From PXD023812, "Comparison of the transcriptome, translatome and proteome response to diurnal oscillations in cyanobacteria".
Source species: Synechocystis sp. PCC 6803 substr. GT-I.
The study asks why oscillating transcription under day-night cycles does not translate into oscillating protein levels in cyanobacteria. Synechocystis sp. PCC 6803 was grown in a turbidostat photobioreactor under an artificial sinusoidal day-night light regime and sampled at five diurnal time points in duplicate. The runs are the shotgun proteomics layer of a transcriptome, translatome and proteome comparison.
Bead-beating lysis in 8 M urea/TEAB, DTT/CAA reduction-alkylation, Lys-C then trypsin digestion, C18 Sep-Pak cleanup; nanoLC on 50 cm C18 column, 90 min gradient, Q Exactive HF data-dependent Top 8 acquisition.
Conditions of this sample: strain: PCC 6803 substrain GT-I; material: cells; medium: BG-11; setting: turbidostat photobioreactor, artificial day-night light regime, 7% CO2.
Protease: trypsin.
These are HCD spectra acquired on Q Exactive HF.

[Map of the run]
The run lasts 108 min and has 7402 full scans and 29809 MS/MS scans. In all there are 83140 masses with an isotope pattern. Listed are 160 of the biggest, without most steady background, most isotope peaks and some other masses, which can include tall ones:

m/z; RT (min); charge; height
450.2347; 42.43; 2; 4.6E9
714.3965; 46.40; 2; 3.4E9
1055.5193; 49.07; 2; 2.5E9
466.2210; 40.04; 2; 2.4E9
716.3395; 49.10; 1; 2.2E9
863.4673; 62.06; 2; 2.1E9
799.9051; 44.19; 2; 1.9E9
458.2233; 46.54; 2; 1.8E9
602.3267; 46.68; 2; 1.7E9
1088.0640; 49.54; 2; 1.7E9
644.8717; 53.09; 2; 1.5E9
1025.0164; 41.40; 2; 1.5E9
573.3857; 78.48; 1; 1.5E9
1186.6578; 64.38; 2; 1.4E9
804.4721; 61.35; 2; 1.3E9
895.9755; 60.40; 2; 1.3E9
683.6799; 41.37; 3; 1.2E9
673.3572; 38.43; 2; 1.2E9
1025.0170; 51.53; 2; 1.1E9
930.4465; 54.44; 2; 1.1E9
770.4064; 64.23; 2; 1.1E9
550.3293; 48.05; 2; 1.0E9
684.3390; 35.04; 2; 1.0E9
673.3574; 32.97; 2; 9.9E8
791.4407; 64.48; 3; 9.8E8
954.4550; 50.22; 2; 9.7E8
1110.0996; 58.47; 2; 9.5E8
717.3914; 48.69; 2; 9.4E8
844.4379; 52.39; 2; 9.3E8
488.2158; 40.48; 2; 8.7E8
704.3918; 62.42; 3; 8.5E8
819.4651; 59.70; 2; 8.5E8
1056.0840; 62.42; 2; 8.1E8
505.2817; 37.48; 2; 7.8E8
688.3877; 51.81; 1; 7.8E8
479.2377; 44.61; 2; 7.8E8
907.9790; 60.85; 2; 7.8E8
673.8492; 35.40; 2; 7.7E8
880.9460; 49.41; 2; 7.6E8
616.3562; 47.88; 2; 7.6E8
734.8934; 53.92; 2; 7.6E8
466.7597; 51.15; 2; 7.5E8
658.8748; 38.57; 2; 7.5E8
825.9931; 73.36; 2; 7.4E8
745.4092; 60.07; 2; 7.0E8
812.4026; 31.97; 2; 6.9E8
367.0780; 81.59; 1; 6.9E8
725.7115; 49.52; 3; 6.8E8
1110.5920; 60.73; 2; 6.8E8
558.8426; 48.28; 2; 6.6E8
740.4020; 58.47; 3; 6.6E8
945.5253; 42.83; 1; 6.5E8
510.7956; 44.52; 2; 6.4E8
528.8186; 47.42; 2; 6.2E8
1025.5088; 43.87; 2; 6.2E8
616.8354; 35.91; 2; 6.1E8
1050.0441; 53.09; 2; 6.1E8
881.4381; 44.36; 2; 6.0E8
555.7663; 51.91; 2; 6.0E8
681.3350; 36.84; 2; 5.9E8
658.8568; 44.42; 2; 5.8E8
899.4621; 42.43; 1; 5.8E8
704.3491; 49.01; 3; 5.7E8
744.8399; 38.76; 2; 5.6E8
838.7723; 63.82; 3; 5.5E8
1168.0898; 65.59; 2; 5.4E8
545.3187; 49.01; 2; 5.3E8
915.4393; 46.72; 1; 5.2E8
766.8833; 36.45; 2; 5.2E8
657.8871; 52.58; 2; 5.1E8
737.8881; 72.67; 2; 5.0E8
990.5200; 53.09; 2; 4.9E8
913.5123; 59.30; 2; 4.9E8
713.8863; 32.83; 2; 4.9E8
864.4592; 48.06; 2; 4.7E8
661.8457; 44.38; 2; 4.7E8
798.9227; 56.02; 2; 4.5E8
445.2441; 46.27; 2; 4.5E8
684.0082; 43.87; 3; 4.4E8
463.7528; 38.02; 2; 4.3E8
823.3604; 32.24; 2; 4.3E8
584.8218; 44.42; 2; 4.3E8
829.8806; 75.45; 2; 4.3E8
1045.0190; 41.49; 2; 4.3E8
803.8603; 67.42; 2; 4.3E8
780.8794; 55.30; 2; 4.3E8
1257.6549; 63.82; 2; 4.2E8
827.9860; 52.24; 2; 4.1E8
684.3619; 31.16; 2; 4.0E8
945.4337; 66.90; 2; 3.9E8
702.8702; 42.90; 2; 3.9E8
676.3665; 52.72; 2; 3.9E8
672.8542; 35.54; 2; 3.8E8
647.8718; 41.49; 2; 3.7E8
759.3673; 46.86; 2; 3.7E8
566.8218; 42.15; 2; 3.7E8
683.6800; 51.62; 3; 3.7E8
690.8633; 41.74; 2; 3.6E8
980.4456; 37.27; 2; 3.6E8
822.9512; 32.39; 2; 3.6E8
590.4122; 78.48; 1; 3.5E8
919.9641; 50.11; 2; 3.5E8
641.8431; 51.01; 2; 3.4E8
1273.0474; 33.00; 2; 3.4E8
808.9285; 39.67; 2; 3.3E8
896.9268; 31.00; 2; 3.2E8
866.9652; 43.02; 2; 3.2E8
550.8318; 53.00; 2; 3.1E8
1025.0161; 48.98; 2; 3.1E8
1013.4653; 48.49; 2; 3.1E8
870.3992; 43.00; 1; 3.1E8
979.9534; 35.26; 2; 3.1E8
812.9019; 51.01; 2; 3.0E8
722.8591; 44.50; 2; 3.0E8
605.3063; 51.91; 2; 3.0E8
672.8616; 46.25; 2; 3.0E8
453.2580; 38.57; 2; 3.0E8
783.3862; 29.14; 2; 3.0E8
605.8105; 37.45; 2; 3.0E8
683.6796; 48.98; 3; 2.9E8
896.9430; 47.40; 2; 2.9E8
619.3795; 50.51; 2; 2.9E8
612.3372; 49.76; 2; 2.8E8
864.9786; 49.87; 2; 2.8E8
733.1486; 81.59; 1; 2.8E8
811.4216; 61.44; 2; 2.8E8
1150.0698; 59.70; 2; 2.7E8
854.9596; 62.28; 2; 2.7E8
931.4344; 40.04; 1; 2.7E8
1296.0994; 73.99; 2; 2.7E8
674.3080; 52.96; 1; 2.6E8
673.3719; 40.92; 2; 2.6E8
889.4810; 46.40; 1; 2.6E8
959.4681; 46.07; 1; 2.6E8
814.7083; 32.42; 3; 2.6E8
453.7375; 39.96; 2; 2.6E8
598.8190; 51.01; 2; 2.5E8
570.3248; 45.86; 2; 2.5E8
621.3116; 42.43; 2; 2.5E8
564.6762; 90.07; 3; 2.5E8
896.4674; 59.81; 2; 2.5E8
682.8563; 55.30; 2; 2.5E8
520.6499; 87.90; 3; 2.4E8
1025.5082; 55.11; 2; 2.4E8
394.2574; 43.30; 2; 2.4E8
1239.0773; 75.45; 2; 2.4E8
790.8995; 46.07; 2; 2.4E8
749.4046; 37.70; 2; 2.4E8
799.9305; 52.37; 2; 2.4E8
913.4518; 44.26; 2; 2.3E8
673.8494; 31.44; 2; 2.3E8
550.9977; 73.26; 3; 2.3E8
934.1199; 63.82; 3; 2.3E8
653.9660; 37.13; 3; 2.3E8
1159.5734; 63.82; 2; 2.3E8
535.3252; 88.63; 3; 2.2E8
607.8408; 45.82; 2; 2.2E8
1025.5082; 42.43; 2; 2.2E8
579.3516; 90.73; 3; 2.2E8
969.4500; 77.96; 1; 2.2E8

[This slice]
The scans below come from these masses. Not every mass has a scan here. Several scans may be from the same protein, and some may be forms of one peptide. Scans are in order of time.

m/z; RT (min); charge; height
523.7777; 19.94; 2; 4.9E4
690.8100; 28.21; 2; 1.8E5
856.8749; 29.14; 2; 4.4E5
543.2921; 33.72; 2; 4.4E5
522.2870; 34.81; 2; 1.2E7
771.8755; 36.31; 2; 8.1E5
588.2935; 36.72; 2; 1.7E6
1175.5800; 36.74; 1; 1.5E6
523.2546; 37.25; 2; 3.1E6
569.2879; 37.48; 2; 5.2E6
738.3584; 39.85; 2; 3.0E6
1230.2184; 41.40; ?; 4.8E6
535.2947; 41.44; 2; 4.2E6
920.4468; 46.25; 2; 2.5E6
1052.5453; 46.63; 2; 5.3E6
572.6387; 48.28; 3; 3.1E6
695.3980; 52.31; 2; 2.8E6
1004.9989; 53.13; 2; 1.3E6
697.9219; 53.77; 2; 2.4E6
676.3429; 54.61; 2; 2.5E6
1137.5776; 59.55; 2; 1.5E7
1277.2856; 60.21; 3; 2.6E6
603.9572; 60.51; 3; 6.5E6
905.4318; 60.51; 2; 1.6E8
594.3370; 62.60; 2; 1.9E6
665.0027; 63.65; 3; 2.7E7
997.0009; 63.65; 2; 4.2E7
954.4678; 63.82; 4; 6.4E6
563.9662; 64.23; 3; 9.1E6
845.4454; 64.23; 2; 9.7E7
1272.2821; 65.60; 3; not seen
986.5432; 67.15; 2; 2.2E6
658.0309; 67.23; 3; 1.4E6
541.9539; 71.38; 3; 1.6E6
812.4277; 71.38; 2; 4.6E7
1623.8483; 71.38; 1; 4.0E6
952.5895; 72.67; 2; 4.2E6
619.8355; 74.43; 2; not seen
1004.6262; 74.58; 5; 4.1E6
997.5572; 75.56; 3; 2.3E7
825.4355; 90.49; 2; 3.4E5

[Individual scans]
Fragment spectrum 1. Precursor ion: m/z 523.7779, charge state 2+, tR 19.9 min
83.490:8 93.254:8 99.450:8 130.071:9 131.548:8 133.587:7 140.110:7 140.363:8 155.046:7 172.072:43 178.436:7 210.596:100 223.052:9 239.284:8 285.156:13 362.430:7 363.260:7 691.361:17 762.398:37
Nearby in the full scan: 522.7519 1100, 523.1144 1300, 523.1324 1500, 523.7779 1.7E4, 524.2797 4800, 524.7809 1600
Peak annotations:
b2-NH3	155.046
b2	172.072
b3	285.156
y7	691.361
y8	762.398
ID: GNLATEGSVAK
Chance of being right: 90%
From: Dihydroxy-acid dehydratase (ilvD, P74689)

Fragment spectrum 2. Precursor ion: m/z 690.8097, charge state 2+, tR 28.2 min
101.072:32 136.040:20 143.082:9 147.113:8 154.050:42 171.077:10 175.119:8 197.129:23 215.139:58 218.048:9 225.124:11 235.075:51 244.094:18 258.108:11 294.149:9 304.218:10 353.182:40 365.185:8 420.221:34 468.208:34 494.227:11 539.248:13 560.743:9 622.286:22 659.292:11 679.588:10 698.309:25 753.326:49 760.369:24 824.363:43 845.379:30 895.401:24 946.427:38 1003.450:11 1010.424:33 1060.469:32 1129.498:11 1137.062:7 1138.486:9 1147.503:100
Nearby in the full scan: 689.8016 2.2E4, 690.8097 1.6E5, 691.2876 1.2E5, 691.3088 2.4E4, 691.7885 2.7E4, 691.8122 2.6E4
Peak annotations:
Q immonium	101.072
y1	147.113
a2	215.139
b2-H2O	225.124
int(DAA)	258.108
y2	294.149
b3-H2O	353.182
y3	365.185
b4-H2O	468.208
y4	494.227
b5-H2O	539.248
y10-H2O^2	560.743
y5	622.286
y6	753.326
y7-CH4SO	760.369
y7	824.363
y8	895.401
y9	1010.424
y10	1138.486
ID: ELQDAAMQEAM(ox)K
Chance of being right: 99%
From: Sll1241 protein (sll1241, P73999)
Further peaks fit a co-eluting peptide: SM(ox)SGGTFYDSGTR (2+), giving y1 175.119, b2 235.075, y4 420.221, y6 698.309, y7 845.379, y8 946.427, y9 1003.450, y10 1060.469, y11 1147.503

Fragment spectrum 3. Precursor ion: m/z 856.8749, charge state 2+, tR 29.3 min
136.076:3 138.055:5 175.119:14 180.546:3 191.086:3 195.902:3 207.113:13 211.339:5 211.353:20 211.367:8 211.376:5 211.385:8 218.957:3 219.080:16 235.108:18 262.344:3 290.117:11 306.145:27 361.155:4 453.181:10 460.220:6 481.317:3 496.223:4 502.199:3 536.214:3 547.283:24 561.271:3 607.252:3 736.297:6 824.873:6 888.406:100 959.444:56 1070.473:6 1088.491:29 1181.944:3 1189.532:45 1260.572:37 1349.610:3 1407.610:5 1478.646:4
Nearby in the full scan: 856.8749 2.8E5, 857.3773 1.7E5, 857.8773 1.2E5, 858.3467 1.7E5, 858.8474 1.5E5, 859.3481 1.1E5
Peak annotations:
Y immonium	136.076
y1	175.119
int(AM(ox)-CO)	191.086
a2	207.113
int(AM(ox))	219.080
b2	235.108
int(AM(ox)A)	290.117
b3	306.145
b4	453.181
b5-CH4SO	460.220
y5	547.283
b6-CH4SO	561.271
b6-H2O	607.252
b7-H2O	736.297
precursor-CH4SO^2	824.873
y8	888.406
y9	959.444
y10-H2O	1070.473
y10	1088.491
y11	1189.532
y12	1260.572
y13	1407.610
y14	1478.646
ID: AYAM(ox)ATEAPEDGSLDR
Chance of being right: 99%
From: Sll1775 protein (sll1775, P73619)

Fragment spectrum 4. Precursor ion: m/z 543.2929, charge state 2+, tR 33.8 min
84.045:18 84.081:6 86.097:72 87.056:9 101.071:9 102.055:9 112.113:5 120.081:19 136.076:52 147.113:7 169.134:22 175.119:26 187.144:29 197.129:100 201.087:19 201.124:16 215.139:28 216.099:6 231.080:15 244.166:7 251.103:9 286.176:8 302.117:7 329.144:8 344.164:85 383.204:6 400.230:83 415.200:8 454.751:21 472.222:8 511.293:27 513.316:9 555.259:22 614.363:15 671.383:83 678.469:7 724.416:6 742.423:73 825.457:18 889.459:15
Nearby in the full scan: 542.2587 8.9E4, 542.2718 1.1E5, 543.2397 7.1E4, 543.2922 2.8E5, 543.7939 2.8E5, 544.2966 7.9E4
Peak annotations:
L/I immonium	86.097
a1	112.113
a2	169.134
y1	175.119
int(TI-CO)	187.144
b2	197.129
int(TI)	215.139
b3	344.164
y4-NH3	383.204
y4	400.230
b4	415.200
b5	472.222
precursor-CH4SO^2	511.293
y5	513.316
b6-H2O	555.259
y6	614.363
y7	671.383
y8-H2O	724.416
y8	742.423
y9-CH4SO	825.457
y9	889.459
ID: (+26)-LGM(ox)AGTIPGAR
Chance of being right: 90%
From: Small ribosomal subunit protein uS4 (rpsD, P48939)

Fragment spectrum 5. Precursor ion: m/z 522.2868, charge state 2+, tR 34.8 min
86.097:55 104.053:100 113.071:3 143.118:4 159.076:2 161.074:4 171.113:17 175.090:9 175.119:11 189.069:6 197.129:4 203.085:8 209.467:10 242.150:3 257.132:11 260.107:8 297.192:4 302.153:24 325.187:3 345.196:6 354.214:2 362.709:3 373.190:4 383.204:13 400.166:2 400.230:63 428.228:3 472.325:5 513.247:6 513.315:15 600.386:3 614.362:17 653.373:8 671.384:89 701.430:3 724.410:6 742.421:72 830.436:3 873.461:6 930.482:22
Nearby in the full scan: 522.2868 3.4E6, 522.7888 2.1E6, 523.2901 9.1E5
Compared with scan 4, the neutral mass is about 42.01 Da lighter. Shared peaks include scan 4's y1, y4, y5, y6, y7 and y8. Moved by the same mass: scan 4's b3 to 302.153, b4 to 373.190.
Peak annotations:
L/I immonium	86.097
M immonium	104.053
a2	143.118
int(GT)	159.076
int(GM-CO)	161.074
b2	171.113
int(MA-CO)	175.090
y1	175.119
int(GM)	189.069
int(MA)	203.085
int(GMA)	260.107
b3	302.153
a4	345.196
y8-H2O^2	362.709
b4	373.190
y4-NH3	383.204
y4	400.230
y9-H2O^2	428.228
b6-H2O	513.247
y5	513.315
y6	614.362
y7-H2O	653.373
y7	671.384
y8-H2O	724.410
y8	742.421
y9	873.461
y10	930.482
ID: LGMAGTIPGAR
Chance of being right: 99%
From: Small ribosomal subunit protein uS4 (rpsD, P48939)

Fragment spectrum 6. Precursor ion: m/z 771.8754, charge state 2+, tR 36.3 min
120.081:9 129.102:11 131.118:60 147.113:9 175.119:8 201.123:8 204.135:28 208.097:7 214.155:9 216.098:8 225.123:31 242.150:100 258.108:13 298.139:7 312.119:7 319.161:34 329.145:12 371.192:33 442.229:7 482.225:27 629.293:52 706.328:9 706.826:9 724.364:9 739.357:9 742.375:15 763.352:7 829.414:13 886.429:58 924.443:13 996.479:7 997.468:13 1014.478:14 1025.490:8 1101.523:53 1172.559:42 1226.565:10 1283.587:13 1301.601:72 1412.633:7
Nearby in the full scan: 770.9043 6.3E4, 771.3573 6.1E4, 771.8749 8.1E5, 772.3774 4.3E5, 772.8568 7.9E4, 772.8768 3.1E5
Peak annotations:
F immonium	120.081
y1-H2O	129.102
y1	147.113
int(SI)	201.123
y2	204.135
a2	214.155
int(SQ)	216.098
b2-NH3	225.123
b2	242.150
int(QE)	258.108
y3	319.161
int(QEA)	329.145
b3	371.192
b4	442.229
y4	482.225
y5	629.293
y13-H2O^2	706.328
y13-NH3^2	706.826
y6-H2O	724.364
y6	742.375
y7	829.414
y8	886.429
y9-H2O	996.479
y9-NH3	997.468
y10	1101.523
y11	1172.559
y12-H2O	1283.587
y12	1301.601
y13-NH3	1412.633
ID: LQEASQGSIFYDGK
Chance of being right: 99%
From: ABC transporter (sll1870, P74140)

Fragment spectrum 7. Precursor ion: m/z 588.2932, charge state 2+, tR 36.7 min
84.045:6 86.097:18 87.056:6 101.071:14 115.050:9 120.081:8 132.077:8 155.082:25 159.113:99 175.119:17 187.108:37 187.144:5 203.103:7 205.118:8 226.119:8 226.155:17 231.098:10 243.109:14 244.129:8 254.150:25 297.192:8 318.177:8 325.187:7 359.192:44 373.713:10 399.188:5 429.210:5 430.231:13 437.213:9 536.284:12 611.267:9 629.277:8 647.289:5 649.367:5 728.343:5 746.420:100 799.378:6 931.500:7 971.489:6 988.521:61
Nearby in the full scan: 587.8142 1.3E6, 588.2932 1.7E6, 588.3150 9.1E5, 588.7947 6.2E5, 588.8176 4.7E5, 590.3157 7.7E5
Peak annotations:
E-H2O immonium	84.045
y2-H2O	187.108
a2	203.103
y2	205.118
int(APG)	226.119
b2	231.098
y3-H2O	244.129
int(PGV)	254.150
int(VAPG)	325.187
y4	359.192
y5	430.231
b6-H2O	629.277
b6	647.289
b7-H2O	728.343
b8-H2O	799.378
ID: TETESVVAPGVS
Chance of being right: 90%
From: 1-deoxy-D-xylulose-5-phosphate synthase (dxs, P73067)
Further peaks fit a co-eluting peptide: SVGGQPIVFDR (2+), giving y1 175.119, b5 429.210, y3 437.213, y4 536.284, y5 649.367, y6 746.420, y8 931.500, y9 988.521

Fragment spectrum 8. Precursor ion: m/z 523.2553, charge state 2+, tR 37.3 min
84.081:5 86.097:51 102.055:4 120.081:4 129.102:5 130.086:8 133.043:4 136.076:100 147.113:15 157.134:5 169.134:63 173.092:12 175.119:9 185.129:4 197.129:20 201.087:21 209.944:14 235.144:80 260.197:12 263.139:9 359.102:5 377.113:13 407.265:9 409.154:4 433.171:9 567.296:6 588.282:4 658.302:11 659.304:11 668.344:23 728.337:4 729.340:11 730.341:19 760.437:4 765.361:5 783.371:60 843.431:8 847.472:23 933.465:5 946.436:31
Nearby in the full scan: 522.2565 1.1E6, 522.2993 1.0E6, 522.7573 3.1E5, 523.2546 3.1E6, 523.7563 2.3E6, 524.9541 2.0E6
Peak annotations:
K-NH3 immonium	84.081
L/I immonium	86.097
F immonium	120.081
y1-H2O	129.102
y1-NH3	130.086
C(cam) immonium	133.043
Y immonium	136.076
y1	147.113
a2	235.144
y2	260.197
b2	263.139
int(DTC(cam)-H2O)	359.102
int(DTC(cam))	377.113
y3	407.265
int(TC(cam)F)	409.154
y4	567.296
y5	668.344
y6-H2O	765.361
y6	783.371
y7	946.436
ID: VYDTC(cam)FLK
Chance of being right: 99%
From: Sll1775 protein (sll1775, P73619)

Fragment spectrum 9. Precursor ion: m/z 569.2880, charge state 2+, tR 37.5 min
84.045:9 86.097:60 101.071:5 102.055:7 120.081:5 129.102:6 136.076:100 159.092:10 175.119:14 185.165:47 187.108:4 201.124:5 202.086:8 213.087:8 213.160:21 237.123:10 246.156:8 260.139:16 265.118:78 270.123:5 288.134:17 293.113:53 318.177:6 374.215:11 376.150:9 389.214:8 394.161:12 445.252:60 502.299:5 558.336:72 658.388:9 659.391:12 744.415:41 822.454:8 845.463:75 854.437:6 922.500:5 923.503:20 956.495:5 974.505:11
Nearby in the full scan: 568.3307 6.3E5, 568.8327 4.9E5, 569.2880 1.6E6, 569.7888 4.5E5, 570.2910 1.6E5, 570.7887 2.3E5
Peak annotations:
E-H2O immonium	84.045
L/I immonium	86.097
Q immonium	101.071
E immonium	102.055
Y immonium	136.076
W immonium	159.092
y1	175.119
y2	246.156
int(TW-CO)	260.139
a2	265.118
int(TW-H2O)	270.123
int(TW)	288.134
b2	293.113
y3	374.215
b3-H2O	376.150
b3	394.161
y4	445.252
y5	558.336
y6	744.415
y7	845.463
y8-H2O	956.495
y8	974.505
ID: YETWLAQAR
Chance of being right: 99%
From: Sll1775 protein (sll1775, P73619)
Further peaks fit a co-eluting peptide: LVTYGVLAGNK (2+), giving b2 213.160, y3 318.177, y4 389.214, y5 502.299, y7 658.388, y9 922.500

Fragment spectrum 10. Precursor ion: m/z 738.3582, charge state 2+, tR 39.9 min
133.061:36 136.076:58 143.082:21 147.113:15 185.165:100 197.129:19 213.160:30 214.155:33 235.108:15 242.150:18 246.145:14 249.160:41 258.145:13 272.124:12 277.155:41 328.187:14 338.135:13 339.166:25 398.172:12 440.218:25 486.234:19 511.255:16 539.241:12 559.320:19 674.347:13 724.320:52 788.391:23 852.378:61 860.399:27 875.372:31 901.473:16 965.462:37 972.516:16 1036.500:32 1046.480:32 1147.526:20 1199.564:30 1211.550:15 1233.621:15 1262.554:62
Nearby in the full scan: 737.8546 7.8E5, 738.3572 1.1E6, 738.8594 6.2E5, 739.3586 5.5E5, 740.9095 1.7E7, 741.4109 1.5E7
Peak annotations:
Y immonium	136.076
a2	249.160
b2	277.155
int(YYA)	398.172
b3	440.218
b4	511.255
y4	539.241
y6	724.320
y7	852.378
y8	965.462
y9	1036.500
y10	1199.564
ID: LYYAIQGQGC(cam)FR
Chance of being right: 99%
From: inositol-phosphate phosphatase (cysQ, Q55507)

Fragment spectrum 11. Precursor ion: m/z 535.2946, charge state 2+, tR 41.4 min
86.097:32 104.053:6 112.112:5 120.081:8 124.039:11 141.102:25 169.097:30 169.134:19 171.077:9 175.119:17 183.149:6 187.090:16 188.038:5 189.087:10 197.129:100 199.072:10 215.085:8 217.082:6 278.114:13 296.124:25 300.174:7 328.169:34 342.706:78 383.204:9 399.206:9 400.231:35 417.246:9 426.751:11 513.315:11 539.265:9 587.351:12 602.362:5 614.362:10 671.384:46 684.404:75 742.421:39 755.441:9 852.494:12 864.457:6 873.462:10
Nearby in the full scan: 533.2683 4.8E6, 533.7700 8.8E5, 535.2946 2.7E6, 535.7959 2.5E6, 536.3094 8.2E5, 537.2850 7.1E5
Against scan 4, this peptide measures about 16.00 Da lighter. Shared peaks include scan 4's b2, y1, y4, y5, y6, y7 and y8. Moved by the same mass: that scan's b3 to 328.169, b4 to 399.206, y9 to 873.462.
Peak annotations:
L/I immonium	86.097
M immonium	104.053
a1	112.112
a2	169.134
y1	175.119
b2	197.129
a3	300.174
b3	328.169
y4-NH3	383.204
b4	399.206
y4	400.231
y5	513.315
b6-H2O	539.265
y6	614.362
y7	671.384
y8	742.421
y9	873.462
ID: (+26)-LGMAGTIPGAR
Chance of being right: 90%
From: Small ribosomal subunit protein uS4 (rpsD, P48939)

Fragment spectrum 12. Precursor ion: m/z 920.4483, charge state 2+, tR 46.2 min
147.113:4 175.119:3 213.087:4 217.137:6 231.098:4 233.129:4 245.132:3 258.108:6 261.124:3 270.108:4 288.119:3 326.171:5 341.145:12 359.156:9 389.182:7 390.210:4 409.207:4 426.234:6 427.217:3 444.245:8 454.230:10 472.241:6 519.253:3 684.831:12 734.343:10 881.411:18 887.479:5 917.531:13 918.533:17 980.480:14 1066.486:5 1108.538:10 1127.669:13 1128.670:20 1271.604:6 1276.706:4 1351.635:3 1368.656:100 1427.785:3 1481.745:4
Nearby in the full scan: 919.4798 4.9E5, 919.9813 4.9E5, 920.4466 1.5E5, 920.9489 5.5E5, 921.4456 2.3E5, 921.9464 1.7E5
Peak annotations:
y1	175.119
int(ET-H2O)	213.087
int(ET)	231.098
int(PY-CO)	233.129
b3	258.108
int(PY)	261.124
int(GET-H2O)	270.108
int(GET)	288.119
b4-H2O	341.145
b4	359.156
int(PYQ)	389.182
y3	390.210
a5	444.245
b5-H2O	454.230
b5	472.241
y4	519.253
y11^2	684.831
y6	734.343
y7	881.411
y8	980.480
y9	1108.538
y10	1271.604
y11-NH3	1351.635
y11	1368.656
y12	1481.745
ID: AGETLPYQVFSQESQR
Chance of being right: 99%
From: Sll1064 protein (sll1064, P72631)

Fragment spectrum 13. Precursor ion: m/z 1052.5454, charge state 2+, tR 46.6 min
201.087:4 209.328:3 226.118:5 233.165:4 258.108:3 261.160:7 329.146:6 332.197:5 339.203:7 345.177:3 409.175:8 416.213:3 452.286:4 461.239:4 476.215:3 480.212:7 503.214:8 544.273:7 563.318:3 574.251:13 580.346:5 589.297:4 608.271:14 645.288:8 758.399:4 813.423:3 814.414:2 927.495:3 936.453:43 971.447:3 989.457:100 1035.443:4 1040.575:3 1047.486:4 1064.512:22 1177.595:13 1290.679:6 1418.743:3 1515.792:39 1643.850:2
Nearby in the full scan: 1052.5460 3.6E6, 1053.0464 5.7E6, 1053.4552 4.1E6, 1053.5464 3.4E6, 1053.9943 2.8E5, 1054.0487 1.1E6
Peak annotations:
int(FI-CO)	233.165
int(QE)	258.108
int(FI)	261.160
y10^2	589.297
b7	814.414
b8	927.495
y8-H2O	989.457
b9	1040.575
y9-NH3	1047.486
y9	1064.512
y10	1177.595
y11	1290.679
y12	1418.743
ID: (fo)-LGREMAKLLGQEDNNFIK
Chance of being right: 35%
From: Bifunctional protein ThiO/ThiG (thiO/thiG, Q55710), if the peptide is right

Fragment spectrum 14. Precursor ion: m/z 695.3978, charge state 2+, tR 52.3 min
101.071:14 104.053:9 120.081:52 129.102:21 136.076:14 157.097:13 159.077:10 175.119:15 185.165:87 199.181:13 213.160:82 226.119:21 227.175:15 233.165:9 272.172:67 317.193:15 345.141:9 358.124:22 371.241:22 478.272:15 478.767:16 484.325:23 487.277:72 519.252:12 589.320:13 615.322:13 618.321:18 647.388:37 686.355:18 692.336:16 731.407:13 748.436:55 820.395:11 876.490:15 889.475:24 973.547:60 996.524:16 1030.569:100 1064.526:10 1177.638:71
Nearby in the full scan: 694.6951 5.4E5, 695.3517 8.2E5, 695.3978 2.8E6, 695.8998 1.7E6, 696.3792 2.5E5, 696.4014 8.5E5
Peak annotations:
Q immonium	101.071
F immonium	120.081
Y immonium	136.076
y1	175.119
a2	185.165
b2	213.160
int(PQ)	226.119
y2	272.172
y3	371.241
y8-H2O^2	478.272
y8-NH3^2	478.767
y4	484.325
y8^2	487.277
y10^2	589.320
y5	647.388
y6-NH3	731.407
y6	748.436
y7	876.490
y8	973.547
y9	1030.569
y10	1177.638
ID: VLFGPQTYLVPR
Chance of being right: 99%
From: Bifunctional protein ThiO/ThiG (thiO/thiG, Q55710)

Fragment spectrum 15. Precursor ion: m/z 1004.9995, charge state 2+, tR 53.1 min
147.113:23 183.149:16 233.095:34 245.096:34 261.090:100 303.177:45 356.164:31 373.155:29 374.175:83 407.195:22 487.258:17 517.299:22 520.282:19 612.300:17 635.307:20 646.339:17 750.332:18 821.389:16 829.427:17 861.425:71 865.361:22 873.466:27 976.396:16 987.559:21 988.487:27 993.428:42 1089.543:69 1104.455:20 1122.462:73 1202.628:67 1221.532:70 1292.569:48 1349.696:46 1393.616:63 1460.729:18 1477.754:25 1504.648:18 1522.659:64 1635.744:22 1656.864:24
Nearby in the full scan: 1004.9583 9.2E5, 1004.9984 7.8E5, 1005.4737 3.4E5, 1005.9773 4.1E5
Peak annotations:
y1	147.113
int(PM(ox)Q)	373.155
y4	517.299
y5	646.339
y14-CH4SO^2	829.427
y14^2	861.425
y7	873.466
y8	988.487
y9	1089.543
y10	1202.628
y11	1349.696
y12-NH3	1460.729
y12	1477.754
ID: LSSPM(ox)QFLTDNLEEQIK
Chance of being right: 99%
From: 1-deoxy-D-xylulose-5-phosphate synthase (dxs, P73067)
Further peaks fit a co-eluting peptide: EMLIETAVEQDDDLMEK (2+), giving b2 261.090, b3 374.175, y3 407.195, b4 487.258, y4 520.282, y5 635.307, y6 750.332, y7 865.361, y9 1122.462, y10 1221.532, y11 1292.569, y12 1393.616, y13 1522.659, y14 1635.744

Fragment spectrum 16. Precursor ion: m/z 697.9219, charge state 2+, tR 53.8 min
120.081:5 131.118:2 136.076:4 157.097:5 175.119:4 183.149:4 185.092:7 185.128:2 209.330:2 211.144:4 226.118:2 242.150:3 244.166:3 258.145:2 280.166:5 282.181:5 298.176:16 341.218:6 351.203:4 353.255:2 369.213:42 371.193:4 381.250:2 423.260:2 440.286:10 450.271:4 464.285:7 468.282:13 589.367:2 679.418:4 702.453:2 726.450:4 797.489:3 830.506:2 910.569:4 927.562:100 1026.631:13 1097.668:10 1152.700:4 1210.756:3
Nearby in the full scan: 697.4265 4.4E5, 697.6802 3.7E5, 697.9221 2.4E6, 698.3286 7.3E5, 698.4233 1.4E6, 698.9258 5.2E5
Peak annotations:
a2	157.097
y1	175.119
int(PL-CO)	183.149
b2	185.092
int(LA)	185.128
int(PL)	211.144
int(PQ)	226.118
b3-H2O	280.166
int(PLA)	282.181
b3	298.176
a4	341.218
b4-H2O	351.203
b4	369.213
int(PLAV)	381.250
a5	440.286
b5-H2O	450.271
y8^2	464.285
b5	468.282
y5	589.367
y6	702.453
y7	830.506
y8	927.562
y9	1026.631
y10	1097.668
y11	1210.756
ID: SPLAVPQLTTVLR
Chance of being right: 99%
From: Phycocyanin alpha phycocyanobilin lyase CpcF (cpcF, P72652)
Further peaks fit a co-eluting peptide: LQEILAPEIIVR (2+), giving b2 242.150, b3 371.193, y6 726.450, y7 797.489, y8 910.569, y10 1152.700

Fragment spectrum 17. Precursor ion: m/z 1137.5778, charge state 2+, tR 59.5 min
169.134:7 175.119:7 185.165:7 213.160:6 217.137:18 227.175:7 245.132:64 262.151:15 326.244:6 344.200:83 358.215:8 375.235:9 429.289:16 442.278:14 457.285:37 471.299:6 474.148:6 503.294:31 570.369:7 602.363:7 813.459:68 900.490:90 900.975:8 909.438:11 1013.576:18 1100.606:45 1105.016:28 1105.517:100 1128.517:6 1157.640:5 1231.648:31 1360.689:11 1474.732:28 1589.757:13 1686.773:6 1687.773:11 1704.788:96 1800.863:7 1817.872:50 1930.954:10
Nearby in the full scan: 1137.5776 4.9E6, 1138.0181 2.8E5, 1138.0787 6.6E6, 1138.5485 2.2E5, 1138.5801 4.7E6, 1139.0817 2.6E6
Peak annotations:
y1	175.119
int(VI-CO)	185.165
int(VI)	213.160
a2	217.137
int(IL)	227.175
b2	245.132
y2	262.151
int(VIL)	326.244
b3	344.200
y3	375.235
a4	429.289
b4	457.285
int(N(deam)DNE)	474.148
y5	503.294
b5	570.369
y6	602.363
y8	813.459
y9	900.490
y17^2	909.438
y10	1013.576
y11	1100.606
y12	1231.648
y13	1360.689
y14	1474.732
y15	1589.757
y16-H2O	1686.773
y16-NH3	1687.773
y16	1704.788
y17	1817.872
y18	1930.954
ID: LMVILN(deam)DNEMSISPNVGAISR
Chance of being right: 99%
From: 1-deoxy-D-xylulose-5-phosphate synthase (dxs, P73067)

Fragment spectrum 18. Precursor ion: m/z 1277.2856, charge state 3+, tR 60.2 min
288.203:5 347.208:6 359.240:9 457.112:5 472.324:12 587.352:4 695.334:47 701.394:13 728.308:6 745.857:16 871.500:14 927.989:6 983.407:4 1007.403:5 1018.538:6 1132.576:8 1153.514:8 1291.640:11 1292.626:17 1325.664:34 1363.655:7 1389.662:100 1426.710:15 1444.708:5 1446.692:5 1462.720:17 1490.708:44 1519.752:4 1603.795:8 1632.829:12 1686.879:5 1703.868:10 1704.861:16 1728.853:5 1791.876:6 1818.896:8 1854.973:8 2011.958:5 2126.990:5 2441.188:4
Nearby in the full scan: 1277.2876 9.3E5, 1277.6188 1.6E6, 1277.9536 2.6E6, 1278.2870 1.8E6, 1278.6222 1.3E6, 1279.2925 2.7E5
Peak annotations:
y2	288.203
y3	359.240
y4	472.324
y5	587.352
y12^2	695.334
y6	701.394
y13^2	745.857
y8	871.500
b10-H2O	1007.403
y9	1018.538
y10	1132.576
b11	1153.514
y12-CH4SO	1325.664
b13	1363.655
y12	1389.662
y13-CH4SO	1426.710
b14-H2O	1444.708
b14	1462.720
y13	1490.708
b15	1519.752
y14	1603.795
b16	1632.829
b17	1703.868
b17 M+1	1704.861
y16	1791.876
b18	1818.896
y18	2011.958
y19	2126.990
b24	2441.188
ID: AVGFGDDDFTKPIVGIAN(deam)GYSTITPC(cam)NM(ox)GINDLALR
Chance of being right: 99%
From: Dihydroxy-acid dehydratase (ilvD, P74689)

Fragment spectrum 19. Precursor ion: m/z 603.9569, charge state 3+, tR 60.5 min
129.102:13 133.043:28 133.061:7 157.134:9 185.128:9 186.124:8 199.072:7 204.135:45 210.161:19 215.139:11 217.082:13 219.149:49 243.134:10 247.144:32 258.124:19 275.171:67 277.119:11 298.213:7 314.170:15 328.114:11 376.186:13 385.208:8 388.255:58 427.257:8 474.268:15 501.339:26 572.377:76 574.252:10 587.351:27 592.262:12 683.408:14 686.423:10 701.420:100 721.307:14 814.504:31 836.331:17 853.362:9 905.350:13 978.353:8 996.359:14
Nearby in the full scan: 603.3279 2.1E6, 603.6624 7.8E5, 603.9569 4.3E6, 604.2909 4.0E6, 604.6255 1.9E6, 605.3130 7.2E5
Peak annotations:
y1-H2O	129.102
C(cam) immonium	133.043
int(AI-CO)	157.134
int(AI)	185.128
y2-H2O	186.124
int(ES-H2O)	199.072
y2	204.135
int(LE-CO)	215.139
int(ES)	217.082
a2	219.149
int(LE)	243.134
b2	247.144
y3	275.171
int(FE)	277.119
int(AIL)	298.213
int(LEA)	314.170
b3	376.186
y4	388.255
int(LEAI)	427.257
y5	501.339
y6	572.377
b5-H2O	574.252
b5	592.262
y7-H2O	683.408
y7	701.420
b6	721.307
y8	814.504
b7	836.331
b8-H2O	978.353
b8	996.359
ID: VFESEEDC(cam)LEAILAGK
Chance of being right: 99%
From: Dihydroxy-acid dehydratase (ilvD, P74689)

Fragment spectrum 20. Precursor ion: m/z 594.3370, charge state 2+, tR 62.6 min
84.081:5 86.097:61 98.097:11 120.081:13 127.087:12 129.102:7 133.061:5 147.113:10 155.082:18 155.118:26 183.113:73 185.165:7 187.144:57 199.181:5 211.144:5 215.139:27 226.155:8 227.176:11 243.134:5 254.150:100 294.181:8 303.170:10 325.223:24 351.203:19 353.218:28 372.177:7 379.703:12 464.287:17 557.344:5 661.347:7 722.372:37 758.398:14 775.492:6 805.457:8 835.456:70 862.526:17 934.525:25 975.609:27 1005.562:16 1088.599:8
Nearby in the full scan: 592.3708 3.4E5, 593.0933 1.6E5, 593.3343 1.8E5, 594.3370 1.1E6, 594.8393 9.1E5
Peak annotations:
K-NH3 immonium	84.081
L/I immonium	86.097
a1	98.097
F immonium	120.081
y1-H2O	129.102
y1	147.113
a2	155.118
b2	183.113
int(IE-CO)	215.139
a3	226.155
int(IE)	243.134
b3	254.150
y2	294.181
a4	325.223
y3	351.203
b4	353.218
int(IEE)	372.177
y4	464.287
y6	722.372
y7	835.456
y8	934.525
y9	1005.562
ID: (+26)-VGAVIEELGFK
Chance of being right: 60%
From: 1-deoxy-D-xylulose-5-phosphate synthase (dxs, P73067), if the peptide is right

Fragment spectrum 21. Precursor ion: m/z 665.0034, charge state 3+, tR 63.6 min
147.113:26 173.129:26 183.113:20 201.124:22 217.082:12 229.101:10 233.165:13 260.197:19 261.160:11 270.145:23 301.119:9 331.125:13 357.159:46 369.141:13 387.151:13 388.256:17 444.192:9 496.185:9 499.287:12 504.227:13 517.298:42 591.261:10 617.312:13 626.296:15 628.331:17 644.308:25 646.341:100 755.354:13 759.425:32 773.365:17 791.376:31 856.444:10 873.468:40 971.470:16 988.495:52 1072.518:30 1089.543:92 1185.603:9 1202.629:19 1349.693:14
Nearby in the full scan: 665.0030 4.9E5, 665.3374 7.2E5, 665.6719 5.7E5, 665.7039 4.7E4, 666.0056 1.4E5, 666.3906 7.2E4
Compared with scan 15, this peptide measures about 16.00 Da lighter. The peaks in common include scan 15's y1, y4, y5, y7, y8, y9, y10 and y11.
Peak annotations:
y1	147.113
a2	173.129
b2-H2O	183.113
b2	201.124
int(TD)	217.082
int(PM)	229.101
int(FL-CO)	233.165
y2	260.197
int(FL)	261.160
b3-H2O	270.145
int(TDN)	331.125
int(PMQ)	357.159
int(EEQ-H2O)	369.141
int(EEQ)	387.151
y3	388.256
int(SPMQ)	444.192
y4-H2O	499.287
int(PMQF)	504.227
y4	517.298
int(PMQFL)	617.312
b6-H2O	626.296
y5-H2O	628.331
b6	644.308
y5	646.341
y6	759.425
b7-H2O	773.365
b7	791.376
y7-NH3	856.444
y7	873.468
y8-NH3	971.470
y8	988.495
y9-NH3	1072.518
y9	1089.543
y10-NH3	1185.603
y10	1202.629
y11	1349.693
ID: LSSPMQFLTDNLEEQIK
Chance of being right: 99%
From: 1-deoxy-D-xylulose-5-phosphate synthase (dxs, P73067)

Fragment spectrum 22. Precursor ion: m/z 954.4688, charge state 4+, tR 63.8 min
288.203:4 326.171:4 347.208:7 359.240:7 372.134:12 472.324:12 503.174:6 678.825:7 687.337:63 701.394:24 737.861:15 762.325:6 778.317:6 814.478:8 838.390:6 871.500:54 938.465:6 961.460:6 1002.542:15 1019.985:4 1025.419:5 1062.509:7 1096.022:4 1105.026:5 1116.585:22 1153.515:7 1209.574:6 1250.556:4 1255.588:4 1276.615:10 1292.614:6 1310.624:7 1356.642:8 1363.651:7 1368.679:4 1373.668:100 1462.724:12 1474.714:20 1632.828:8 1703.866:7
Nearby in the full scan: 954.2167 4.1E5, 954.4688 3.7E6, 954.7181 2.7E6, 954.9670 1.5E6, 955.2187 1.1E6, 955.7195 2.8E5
Peak annotations:
y2	288.203
y3	359.240
int(PC(cam)N)	372.134
y4	472.324
int(PC(cam)NM)	503.174
y12-NH3^2	678.825
y12^2	687.337
y6	701.394
y13^2	737.861
y7	814.478
y8	871.500
b19^2	938.465
y17-NH3^2	961.460
y9	1002.542
b20^2	1019.985
b10	1025.419
b22-H2O^2	1105.026
y10	1116.585
b11	1153.515
y11	1276.615
y12-NH3	1356.642
b13	1363.651
y12	1373.668
b14	1462.724
y13	1474.714
b16	1632.828
b17	1703.866
ID: AVGFGDDDFTKPIVGIAN(deam)GYSTITPC(cam)NMGINDLALR isolated at M+1
Chance of being right: 90%
From: Dihydroxy-acid dehydratase (ilvD, P74689)

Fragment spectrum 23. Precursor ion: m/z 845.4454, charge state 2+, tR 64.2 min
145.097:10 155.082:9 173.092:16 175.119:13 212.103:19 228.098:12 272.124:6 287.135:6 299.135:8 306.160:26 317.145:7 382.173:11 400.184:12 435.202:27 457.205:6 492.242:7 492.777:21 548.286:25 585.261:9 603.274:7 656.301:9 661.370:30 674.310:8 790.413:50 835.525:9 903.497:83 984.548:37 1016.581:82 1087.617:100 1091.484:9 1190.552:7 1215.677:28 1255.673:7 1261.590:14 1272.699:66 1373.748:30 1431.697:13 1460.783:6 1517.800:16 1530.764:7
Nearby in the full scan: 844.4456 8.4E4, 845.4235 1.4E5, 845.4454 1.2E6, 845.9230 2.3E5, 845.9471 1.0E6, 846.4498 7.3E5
Peak annotations:
a2	145.097
b2-H2O	155.082
b2	173.092
y1	175.119
b3-H2O	212.103
int(TGQ)	287.135
b4-H2O	299.135
y2	306.160
b4	317.145
b5-H2O	400.184
y3	435.202
b6-H2O	457.205
y4	548.286
b7-H2O	585.261
b7	603.274
b8-H2O	656.301
y5	661.370
b8	674.310
y6	790.413
y7	903.497
y8	1016.581
y9	1087.617
y10	1215.677
y11	1272.699
y12	1373.748
y13	1460.783
y14	1517.800
ID: ATGSTGQALLELLEMR
Chance of being right: 99%
From: Small ribosomal subunit protein uS4 (rpsD, P48939)

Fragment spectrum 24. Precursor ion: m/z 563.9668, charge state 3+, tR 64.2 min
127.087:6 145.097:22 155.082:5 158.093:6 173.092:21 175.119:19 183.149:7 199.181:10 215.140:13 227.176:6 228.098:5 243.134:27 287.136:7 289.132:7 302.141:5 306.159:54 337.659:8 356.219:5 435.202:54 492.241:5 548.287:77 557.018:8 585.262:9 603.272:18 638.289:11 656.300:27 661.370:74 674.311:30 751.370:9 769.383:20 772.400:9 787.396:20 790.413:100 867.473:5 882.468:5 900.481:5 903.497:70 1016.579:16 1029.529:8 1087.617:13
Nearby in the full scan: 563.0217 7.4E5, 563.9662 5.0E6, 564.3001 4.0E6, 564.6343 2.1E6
The same neutral mass as scan 23, in a different charge state and at about the same time. Shared peaks include that scan's y2, y3, y4, y5, y6, y7, y8 and y9.
Peak annotations:
a2	145.097
b2-H2O	155.082
y1-NH3	158.093
b2	173.092
y1	175.119
int(LL-CO)	199.181
int(LE-CO)	215.140
int(LL)	227.176
int(LE)	243.134
int(TGQ)	287.136
y2-NH3	289.132
y2	306.159
int(LLE)	356.219
y3	435.202
y4	548.287
b7-H2O	585.262
b7	603.272
b8-H2O	656.300
y5	661.370
b8	674.311
b9-H2O	769.383
y6-H2O	772.400
b9	787.396
y6	790.413
b10-H2O	882.468
b10	900.481
y7	903.497
y8	1016.579
b11	1029.529
y9	1087.617
ID: ATGSTGQALLELLEMR
Chance of being right: 99%
From: Small ribosomal subunit protein uS4 (rpsD, P48939)

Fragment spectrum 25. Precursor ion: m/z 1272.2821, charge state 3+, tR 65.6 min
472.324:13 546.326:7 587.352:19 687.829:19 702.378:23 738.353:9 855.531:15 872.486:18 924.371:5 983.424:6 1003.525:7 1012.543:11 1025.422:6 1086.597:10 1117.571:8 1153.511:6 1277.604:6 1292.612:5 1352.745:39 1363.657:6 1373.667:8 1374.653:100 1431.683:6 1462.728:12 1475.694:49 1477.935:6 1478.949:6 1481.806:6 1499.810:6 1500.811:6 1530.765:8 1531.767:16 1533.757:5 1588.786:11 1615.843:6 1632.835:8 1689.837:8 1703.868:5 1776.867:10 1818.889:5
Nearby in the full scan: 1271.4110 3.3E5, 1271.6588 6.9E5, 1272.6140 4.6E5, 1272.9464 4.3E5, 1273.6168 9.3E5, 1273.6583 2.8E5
Compared with scan 18, the neutral mass is about 15.01 Da lighter. Shared peaks include scan 18's b11, b13, b14, b16, b17, b18, y4 and y5. Moved by the same mass, divided by the ion's charge: that scan's y9 to 1003.525, y10 to 1117.571, y12 to 1374.653, y12^2 to 687.829, y13 to 1475.694.
Peak annotations:
y4	472.324
y5	587.352
y12^2	687.829
y6	702.378
y13^2	738.353
y8	872.486
b9	924.371
y9	1003.525
b10	1025.422
y10	1117.571
b11	1153.511
y11	1277.604
b13	1363.657
y12	1374.653
b14	1462.728
y13	1475.694
y14	1588.786
b16	1632.835
y15	1689.837
b17	1703.868
y16	1776.867
b18	1818.889
ID: AVGFGDDDFTKPIVGIAN(deam)GYSTITPC(cam)NMGIN(deam)DLALR
Chance of being right: 98%
From: Dihydroxy-acid dehydratase (ilvD, P74689)

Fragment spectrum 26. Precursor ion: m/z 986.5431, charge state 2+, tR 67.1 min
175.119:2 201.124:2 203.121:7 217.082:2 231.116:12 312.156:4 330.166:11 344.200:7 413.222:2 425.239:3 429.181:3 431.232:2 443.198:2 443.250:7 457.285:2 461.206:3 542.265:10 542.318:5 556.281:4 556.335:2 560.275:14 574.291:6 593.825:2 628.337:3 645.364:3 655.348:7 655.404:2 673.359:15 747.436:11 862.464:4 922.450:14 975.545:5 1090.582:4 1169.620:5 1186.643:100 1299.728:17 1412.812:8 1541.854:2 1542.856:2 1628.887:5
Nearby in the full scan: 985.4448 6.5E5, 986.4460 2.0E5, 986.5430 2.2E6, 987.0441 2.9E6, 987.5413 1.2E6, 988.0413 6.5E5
Peak annotations:
y1	175.119
int(IS)	201.124
a2	203.121
int(SE)	217.082
b2	231.116
int(ISE-H2O)	312.156
int(ISE)	330.166
b3	344.200
b4-H2O	413.222
b4	431.232
int(ISEL)	443.250
b5-H2O	542.265
b5	560.275
y11^2	593.825
a6	645.364
b6-H2O	655.348
b6	673.359
y7	747.436
y8	862.464
y9	975.545
y11-NH3	1169.620
y11	1186.643
y12	1299.728
y13	1412.812
y14	1541.854
y14 M+1	1542.856
y15	1628.887
ID: MVISELLPNLDSGLTTLR
Chance of being right: 99%
From: inositol-phosphate phosphatase (cysQ, Q55507)

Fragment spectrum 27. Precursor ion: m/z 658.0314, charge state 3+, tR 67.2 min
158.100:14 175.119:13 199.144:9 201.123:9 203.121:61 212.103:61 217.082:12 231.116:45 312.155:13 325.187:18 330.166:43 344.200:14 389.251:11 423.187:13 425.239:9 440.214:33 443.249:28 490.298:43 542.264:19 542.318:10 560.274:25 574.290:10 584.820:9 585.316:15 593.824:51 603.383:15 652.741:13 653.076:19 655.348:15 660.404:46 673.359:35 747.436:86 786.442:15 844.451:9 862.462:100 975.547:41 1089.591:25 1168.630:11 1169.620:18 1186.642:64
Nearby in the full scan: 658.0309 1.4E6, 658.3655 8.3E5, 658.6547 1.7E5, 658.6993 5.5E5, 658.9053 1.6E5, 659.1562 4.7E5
The same neutral mass as scan 26, at another charge and at about the same time. Shared peaks include that scan's b5, b6, y1, y7, y8, y9, y11 and y11^2.
Peak annotations:
y1	175.119
int(IS)	201.123
a2	203.121
int(PN)	212.103
int(SE)	217.082
b2	231.116
int(ISE-H2O)	312.155
int(LPN)	325.187
int(ISE)	330.166
b3	344.200
y3	389.251
int(PNLD)	440.214
int(ISEL)	443.249
y4	490.298
b5-H2O	542.264
b5	560.274
y11-H2O^2	584.820
y11-NH3^2	585.316
y11^2	593.824
y5	603.383
b6-H2O	655.348
y6	660.404
b6	673.359
y7	747.436
b7	786.442
y8-H2O	844.451
y8	862.462
y9	975.547
y10	1089.591
y11-H2O	1168.630
y11-NH3	1169.620
y11	1186.642
ID: MVISELLPNLDSGLTTLR
Chance of being right: 99%
From: inositol-phosphate phosphatase (cysQ, Q55507)

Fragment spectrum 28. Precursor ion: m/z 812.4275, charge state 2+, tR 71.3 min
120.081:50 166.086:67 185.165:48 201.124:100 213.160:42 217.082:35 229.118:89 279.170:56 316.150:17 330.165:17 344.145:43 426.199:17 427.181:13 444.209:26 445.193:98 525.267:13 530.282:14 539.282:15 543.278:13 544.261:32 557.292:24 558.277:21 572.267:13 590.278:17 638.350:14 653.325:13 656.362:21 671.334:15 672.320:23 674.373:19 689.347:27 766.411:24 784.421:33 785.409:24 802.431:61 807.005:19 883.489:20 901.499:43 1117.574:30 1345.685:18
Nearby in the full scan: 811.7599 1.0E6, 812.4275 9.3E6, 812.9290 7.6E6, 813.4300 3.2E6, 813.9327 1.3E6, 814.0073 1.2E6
Peak annotations:
F immonium	120.081
y1	166.086
a2	185.165
int(SL)	201.124
b2	213.160
int(TD)	217.082
int(DI)	229.118
y2	279.170
int(VTD)	316.150
int(TDI)	330.165
int(DID)	344.145
int(TDID)	445.193
b6-H2O	543.278
b7-H2O	656.362
b7	674.373
b9-H2O	784.421
b9	802.431
b10-H2O	883.489
b10	901.499
b12	1117.574
b14	1345.685
ID: LVSSSSLGAVTDIDLF
Chance of being right: 90%
From: Dihydroxy-acid dehydratase (ilvD, P74689)

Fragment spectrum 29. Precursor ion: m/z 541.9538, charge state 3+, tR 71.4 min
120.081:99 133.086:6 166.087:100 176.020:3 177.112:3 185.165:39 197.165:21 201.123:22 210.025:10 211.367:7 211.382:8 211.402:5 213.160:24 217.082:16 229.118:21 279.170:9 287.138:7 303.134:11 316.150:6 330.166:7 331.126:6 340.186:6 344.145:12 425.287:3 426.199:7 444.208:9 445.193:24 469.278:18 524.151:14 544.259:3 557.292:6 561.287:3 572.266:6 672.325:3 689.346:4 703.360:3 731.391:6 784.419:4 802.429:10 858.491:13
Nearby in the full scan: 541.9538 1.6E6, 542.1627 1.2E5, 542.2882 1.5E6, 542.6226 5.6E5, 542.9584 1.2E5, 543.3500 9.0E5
Same neutral mass as scan 28, in a different charge state and at about the same time. The peaks in common include scan 28's b2, b9, y1 and y2.
Peak annotations:
F immonium	120.081
y1	166.087
a2	185.165
int(SL)	201.123
b2	213.160
int(TD)	217.082
int(DI)	229.118
y2	279.170
int(VTD)	316.150
int(TDI)	330.166
int(DID)	344.145
int(TDID)	445.193
b6	561.287
b8	731.391
b9-H2O	784.419
b9	802.429
ID: LVSSSSLGAVTDIDLF
Chance of being right: 90%
From: Dihydroxy-acid dehydratase (ilvD, P74689)

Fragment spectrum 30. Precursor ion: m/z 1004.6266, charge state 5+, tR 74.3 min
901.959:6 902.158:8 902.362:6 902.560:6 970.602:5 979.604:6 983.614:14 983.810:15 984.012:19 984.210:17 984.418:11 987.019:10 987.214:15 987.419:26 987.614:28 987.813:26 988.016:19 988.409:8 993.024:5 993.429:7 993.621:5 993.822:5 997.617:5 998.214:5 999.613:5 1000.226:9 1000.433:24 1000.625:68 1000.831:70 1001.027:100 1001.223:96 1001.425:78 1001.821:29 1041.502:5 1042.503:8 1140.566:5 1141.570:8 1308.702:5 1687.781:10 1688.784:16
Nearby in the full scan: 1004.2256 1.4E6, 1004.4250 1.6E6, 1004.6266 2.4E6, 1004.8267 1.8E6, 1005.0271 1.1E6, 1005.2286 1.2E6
Peak annotations: -
ID: not identified

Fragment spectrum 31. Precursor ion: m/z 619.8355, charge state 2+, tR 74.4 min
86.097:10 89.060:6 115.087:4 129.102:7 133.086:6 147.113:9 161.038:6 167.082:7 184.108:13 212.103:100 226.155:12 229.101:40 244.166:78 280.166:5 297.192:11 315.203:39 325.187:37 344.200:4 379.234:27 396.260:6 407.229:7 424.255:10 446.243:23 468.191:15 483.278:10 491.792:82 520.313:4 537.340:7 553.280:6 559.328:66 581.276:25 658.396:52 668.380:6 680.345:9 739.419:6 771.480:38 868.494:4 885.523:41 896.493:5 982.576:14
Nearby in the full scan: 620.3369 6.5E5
Peak annotations:
L/I immonium	86.097
y1-H2O	129.102
y1	147.113
int(PN-CO)	184.108
int(PN)	212.103
y2-H2O	226.155
a2	229.101
y2	244.166
y5^2	280.166
y3-H2O	297.192
y3	315.203
int(IPN)	325.187
int(VLM)	344.200
int(PNLV)	424.255
y4	446.243
b4	468.191
y9-NH3^2	483.278
y9^2	491.792
int(PNLVL)	537.340
a5	553.280
y5	559.328
b5	581.276
y6	658.396
int(PNLVLM)	668.380
b6	680.345
y7	771.480
y8-NH3	868.494
y8	885.523
y9	982.576
ID: C(pyrocam)IPNLVLMAPK
Chance of being right: 75%
From: 1-deoxy-D-xylulose-5-phosphate synthase (dxs, P73067), if the peptide is right

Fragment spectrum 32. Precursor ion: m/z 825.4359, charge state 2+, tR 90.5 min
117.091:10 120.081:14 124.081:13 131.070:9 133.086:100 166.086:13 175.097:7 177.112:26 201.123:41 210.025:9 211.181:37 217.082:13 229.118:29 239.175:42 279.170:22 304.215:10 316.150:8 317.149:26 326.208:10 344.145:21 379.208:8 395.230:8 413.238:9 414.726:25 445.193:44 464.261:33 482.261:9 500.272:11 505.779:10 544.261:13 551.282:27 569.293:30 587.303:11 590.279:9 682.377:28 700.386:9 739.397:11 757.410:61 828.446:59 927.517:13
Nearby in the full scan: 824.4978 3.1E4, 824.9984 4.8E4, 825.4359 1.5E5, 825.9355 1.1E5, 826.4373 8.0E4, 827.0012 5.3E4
Relative to scan 28, the neutral mass is about 26.02 Da heavier. Recurring here: that scan's y1 and y2. Shifted by that mass: scan 28's b2 to 239.175, b7 to 700.386, b9 to 828.446, b10 to 927.517.
Peak annotations:
F immonium	120.081
y1	166.086
int(SL)	201.123
a2	211.181
int(TD)	217.082
int(DI)	229.118
b2	239.175
y2	279.170
int(VTD)	316.150
b3	326.208
int(DID)	344.145
b4-H2O	395.230
b4	413.238
int(TDID)	445.193
b5-H2O	482.261
b5	500.272
b6-H2O	569.293
b6	587.303
b7-H2O	682.377
b7	700.386
b8-H2O	739.397
b8	757.410
b9	828.446
b10	927.517
ID: (+26)-LVSSSSLGAVTDIDLF
Chance of being right: 85%
From: Dihydroxy-acid dehydratase (ilvD, P74689)

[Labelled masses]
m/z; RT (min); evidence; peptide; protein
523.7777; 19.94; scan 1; GNLATEGSVAK; ilvD
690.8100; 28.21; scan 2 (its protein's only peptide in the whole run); ELQDAAMQEAM(ox)K; Sll1241 protein (P73999) (rests on one peptide)
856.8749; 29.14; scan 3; AYAM(ox)ATEAPEDGSLDR; Sll1775 protein (P73619)
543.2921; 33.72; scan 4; (+26)-LGM(ox)AGTIPGAR; rpsD
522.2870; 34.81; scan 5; LGMAGTIPGAR; rpsD
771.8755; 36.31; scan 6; LQEASQGSIFYDGK; ABC transporter (P74140)
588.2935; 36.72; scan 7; TETESVVAPGVS; dxs
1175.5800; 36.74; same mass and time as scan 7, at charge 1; TETESVVAPGVS; dxs
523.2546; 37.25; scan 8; VYDTC(cam)FLK; Sll1775 protein (P73619)
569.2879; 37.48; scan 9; YETWLAQAR; Sll1775 protein (P73619)
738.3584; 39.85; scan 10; LYYAIQGQGC(cam)FR; cysQ
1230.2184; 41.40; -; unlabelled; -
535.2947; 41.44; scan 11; (+26)-LGMAGTIPGAR; rpsD
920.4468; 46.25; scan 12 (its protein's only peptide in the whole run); AGETLPYQVFSQESQR; Sll1064 protein (P72631) (rests on one peptide)
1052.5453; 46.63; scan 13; (fo)-LGREMAKLLGQEDNNFIK (only a guess); thiO/thiG, if the peptide is right
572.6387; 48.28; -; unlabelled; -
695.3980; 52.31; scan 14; VLFGPQTYLVPR; thiO/thiG
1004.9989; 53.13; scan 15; LSSPM(ox)QFLTDNLEEQIK; dxs
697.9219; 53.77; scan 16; SPLAVPQLTTVLR; cpcF
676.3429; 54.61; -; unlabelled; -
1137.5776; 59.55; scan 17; LMVILN(deam)DNEMSISPNVGAISR; dxs
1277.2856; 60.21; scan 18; AVGFGDDDFTKPIVGIAN(deam)GYSTITPC(cam)NM(ox)GINDLALR; ilvD
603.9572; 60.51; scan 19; VFESEEDC(cam)LEAILAGK; ilvD
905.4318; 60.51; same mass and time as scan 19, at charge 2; VFESEEDC(cam)LEAILAGK; ilvD
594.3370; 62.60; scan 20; (+26)-VGAVIEELGFK (uncertain); dxs, if the peptide is right
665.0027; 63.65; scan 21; LSSPMQFLTDNLEEQIK; dxs
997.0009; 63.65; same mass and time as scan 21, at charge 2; LSSPMQFLTDNLEEQIK; dxs
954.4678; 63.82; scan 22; AVGFGDDDFTKPIVGIAN(deam)GYSTITPC(cam)NMGINDLALR isolated at M+1; ilvD
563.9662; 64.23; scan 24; ATGSTGQALLELLEMR; rpsD
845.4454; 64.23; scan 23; ATGSTGQALLELLEMR; rpsD
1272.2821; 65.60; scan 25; AVGFGDDDFTKPIVGIAN(deam)GYSTITPC(cam)NMGIN(deam)DLALR; ilvD
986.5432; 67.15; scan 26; MVISELLPNLDSGLTTLR; cysQ
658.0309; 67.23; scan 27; MVISELLPNLDSGLTTLR; cysQ
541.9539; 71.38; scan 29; LVSSSSLGAVTDIDLF; ilvD
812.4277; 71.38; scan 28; LVSSSSLGAVTDIDLF; ilvD
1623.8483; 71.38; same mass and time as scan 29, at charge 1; LVSSSSLGAVTDIDLF; ilvD
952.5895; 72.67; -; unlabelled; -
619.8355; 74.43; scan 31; C(pyrocam)IPNLVLMAPK (uncertain); dxs, if the peptide is right
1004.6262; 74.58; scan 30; unlabelled; -
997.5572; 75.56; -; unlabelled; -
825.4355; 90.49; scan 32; (+26)-LVSSSSLGAVTDIDLF; ilvD

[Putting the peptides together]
- Scans 1, 18, 19, 22, 25, 28, 29 and 32: 4 peptides of Dihydroxy-acid dehydratase (ilvD, P74689). These scans cover residues 25-60, 385-395, 410-425 and 546-561 of its 561 residues.
- Scans 3, 8 and 9: 3 peptides of Sll1775 protein (sll1775, P73619). These scans cover residues 94-109, 627-635 and 691-698 of its 817 residues.
- Scans 4, 5, 11, 23 and 24: 2 peptides of Small ribosomal subunit protein uS4 (rpsD, P48939). These scans cover residues 76-91 and 99-109 of its 202 residues.
- Scans 7, 15, 17 and 21: 3 peptides of 1-deoxy-D-xylulose-5-phosphate synthase (dxs, P73067). These scans cover residues 167-187, 194-210 and 629-640 of its 640 residues. Scans 20 and 31 may belong here too.
- Scans 10, 26 and 27: 2 peptides of inositol-phosphate phosphatase (cysQ, Q55507). These scans cover residues 1-18 and 138-149 of its 291 residues.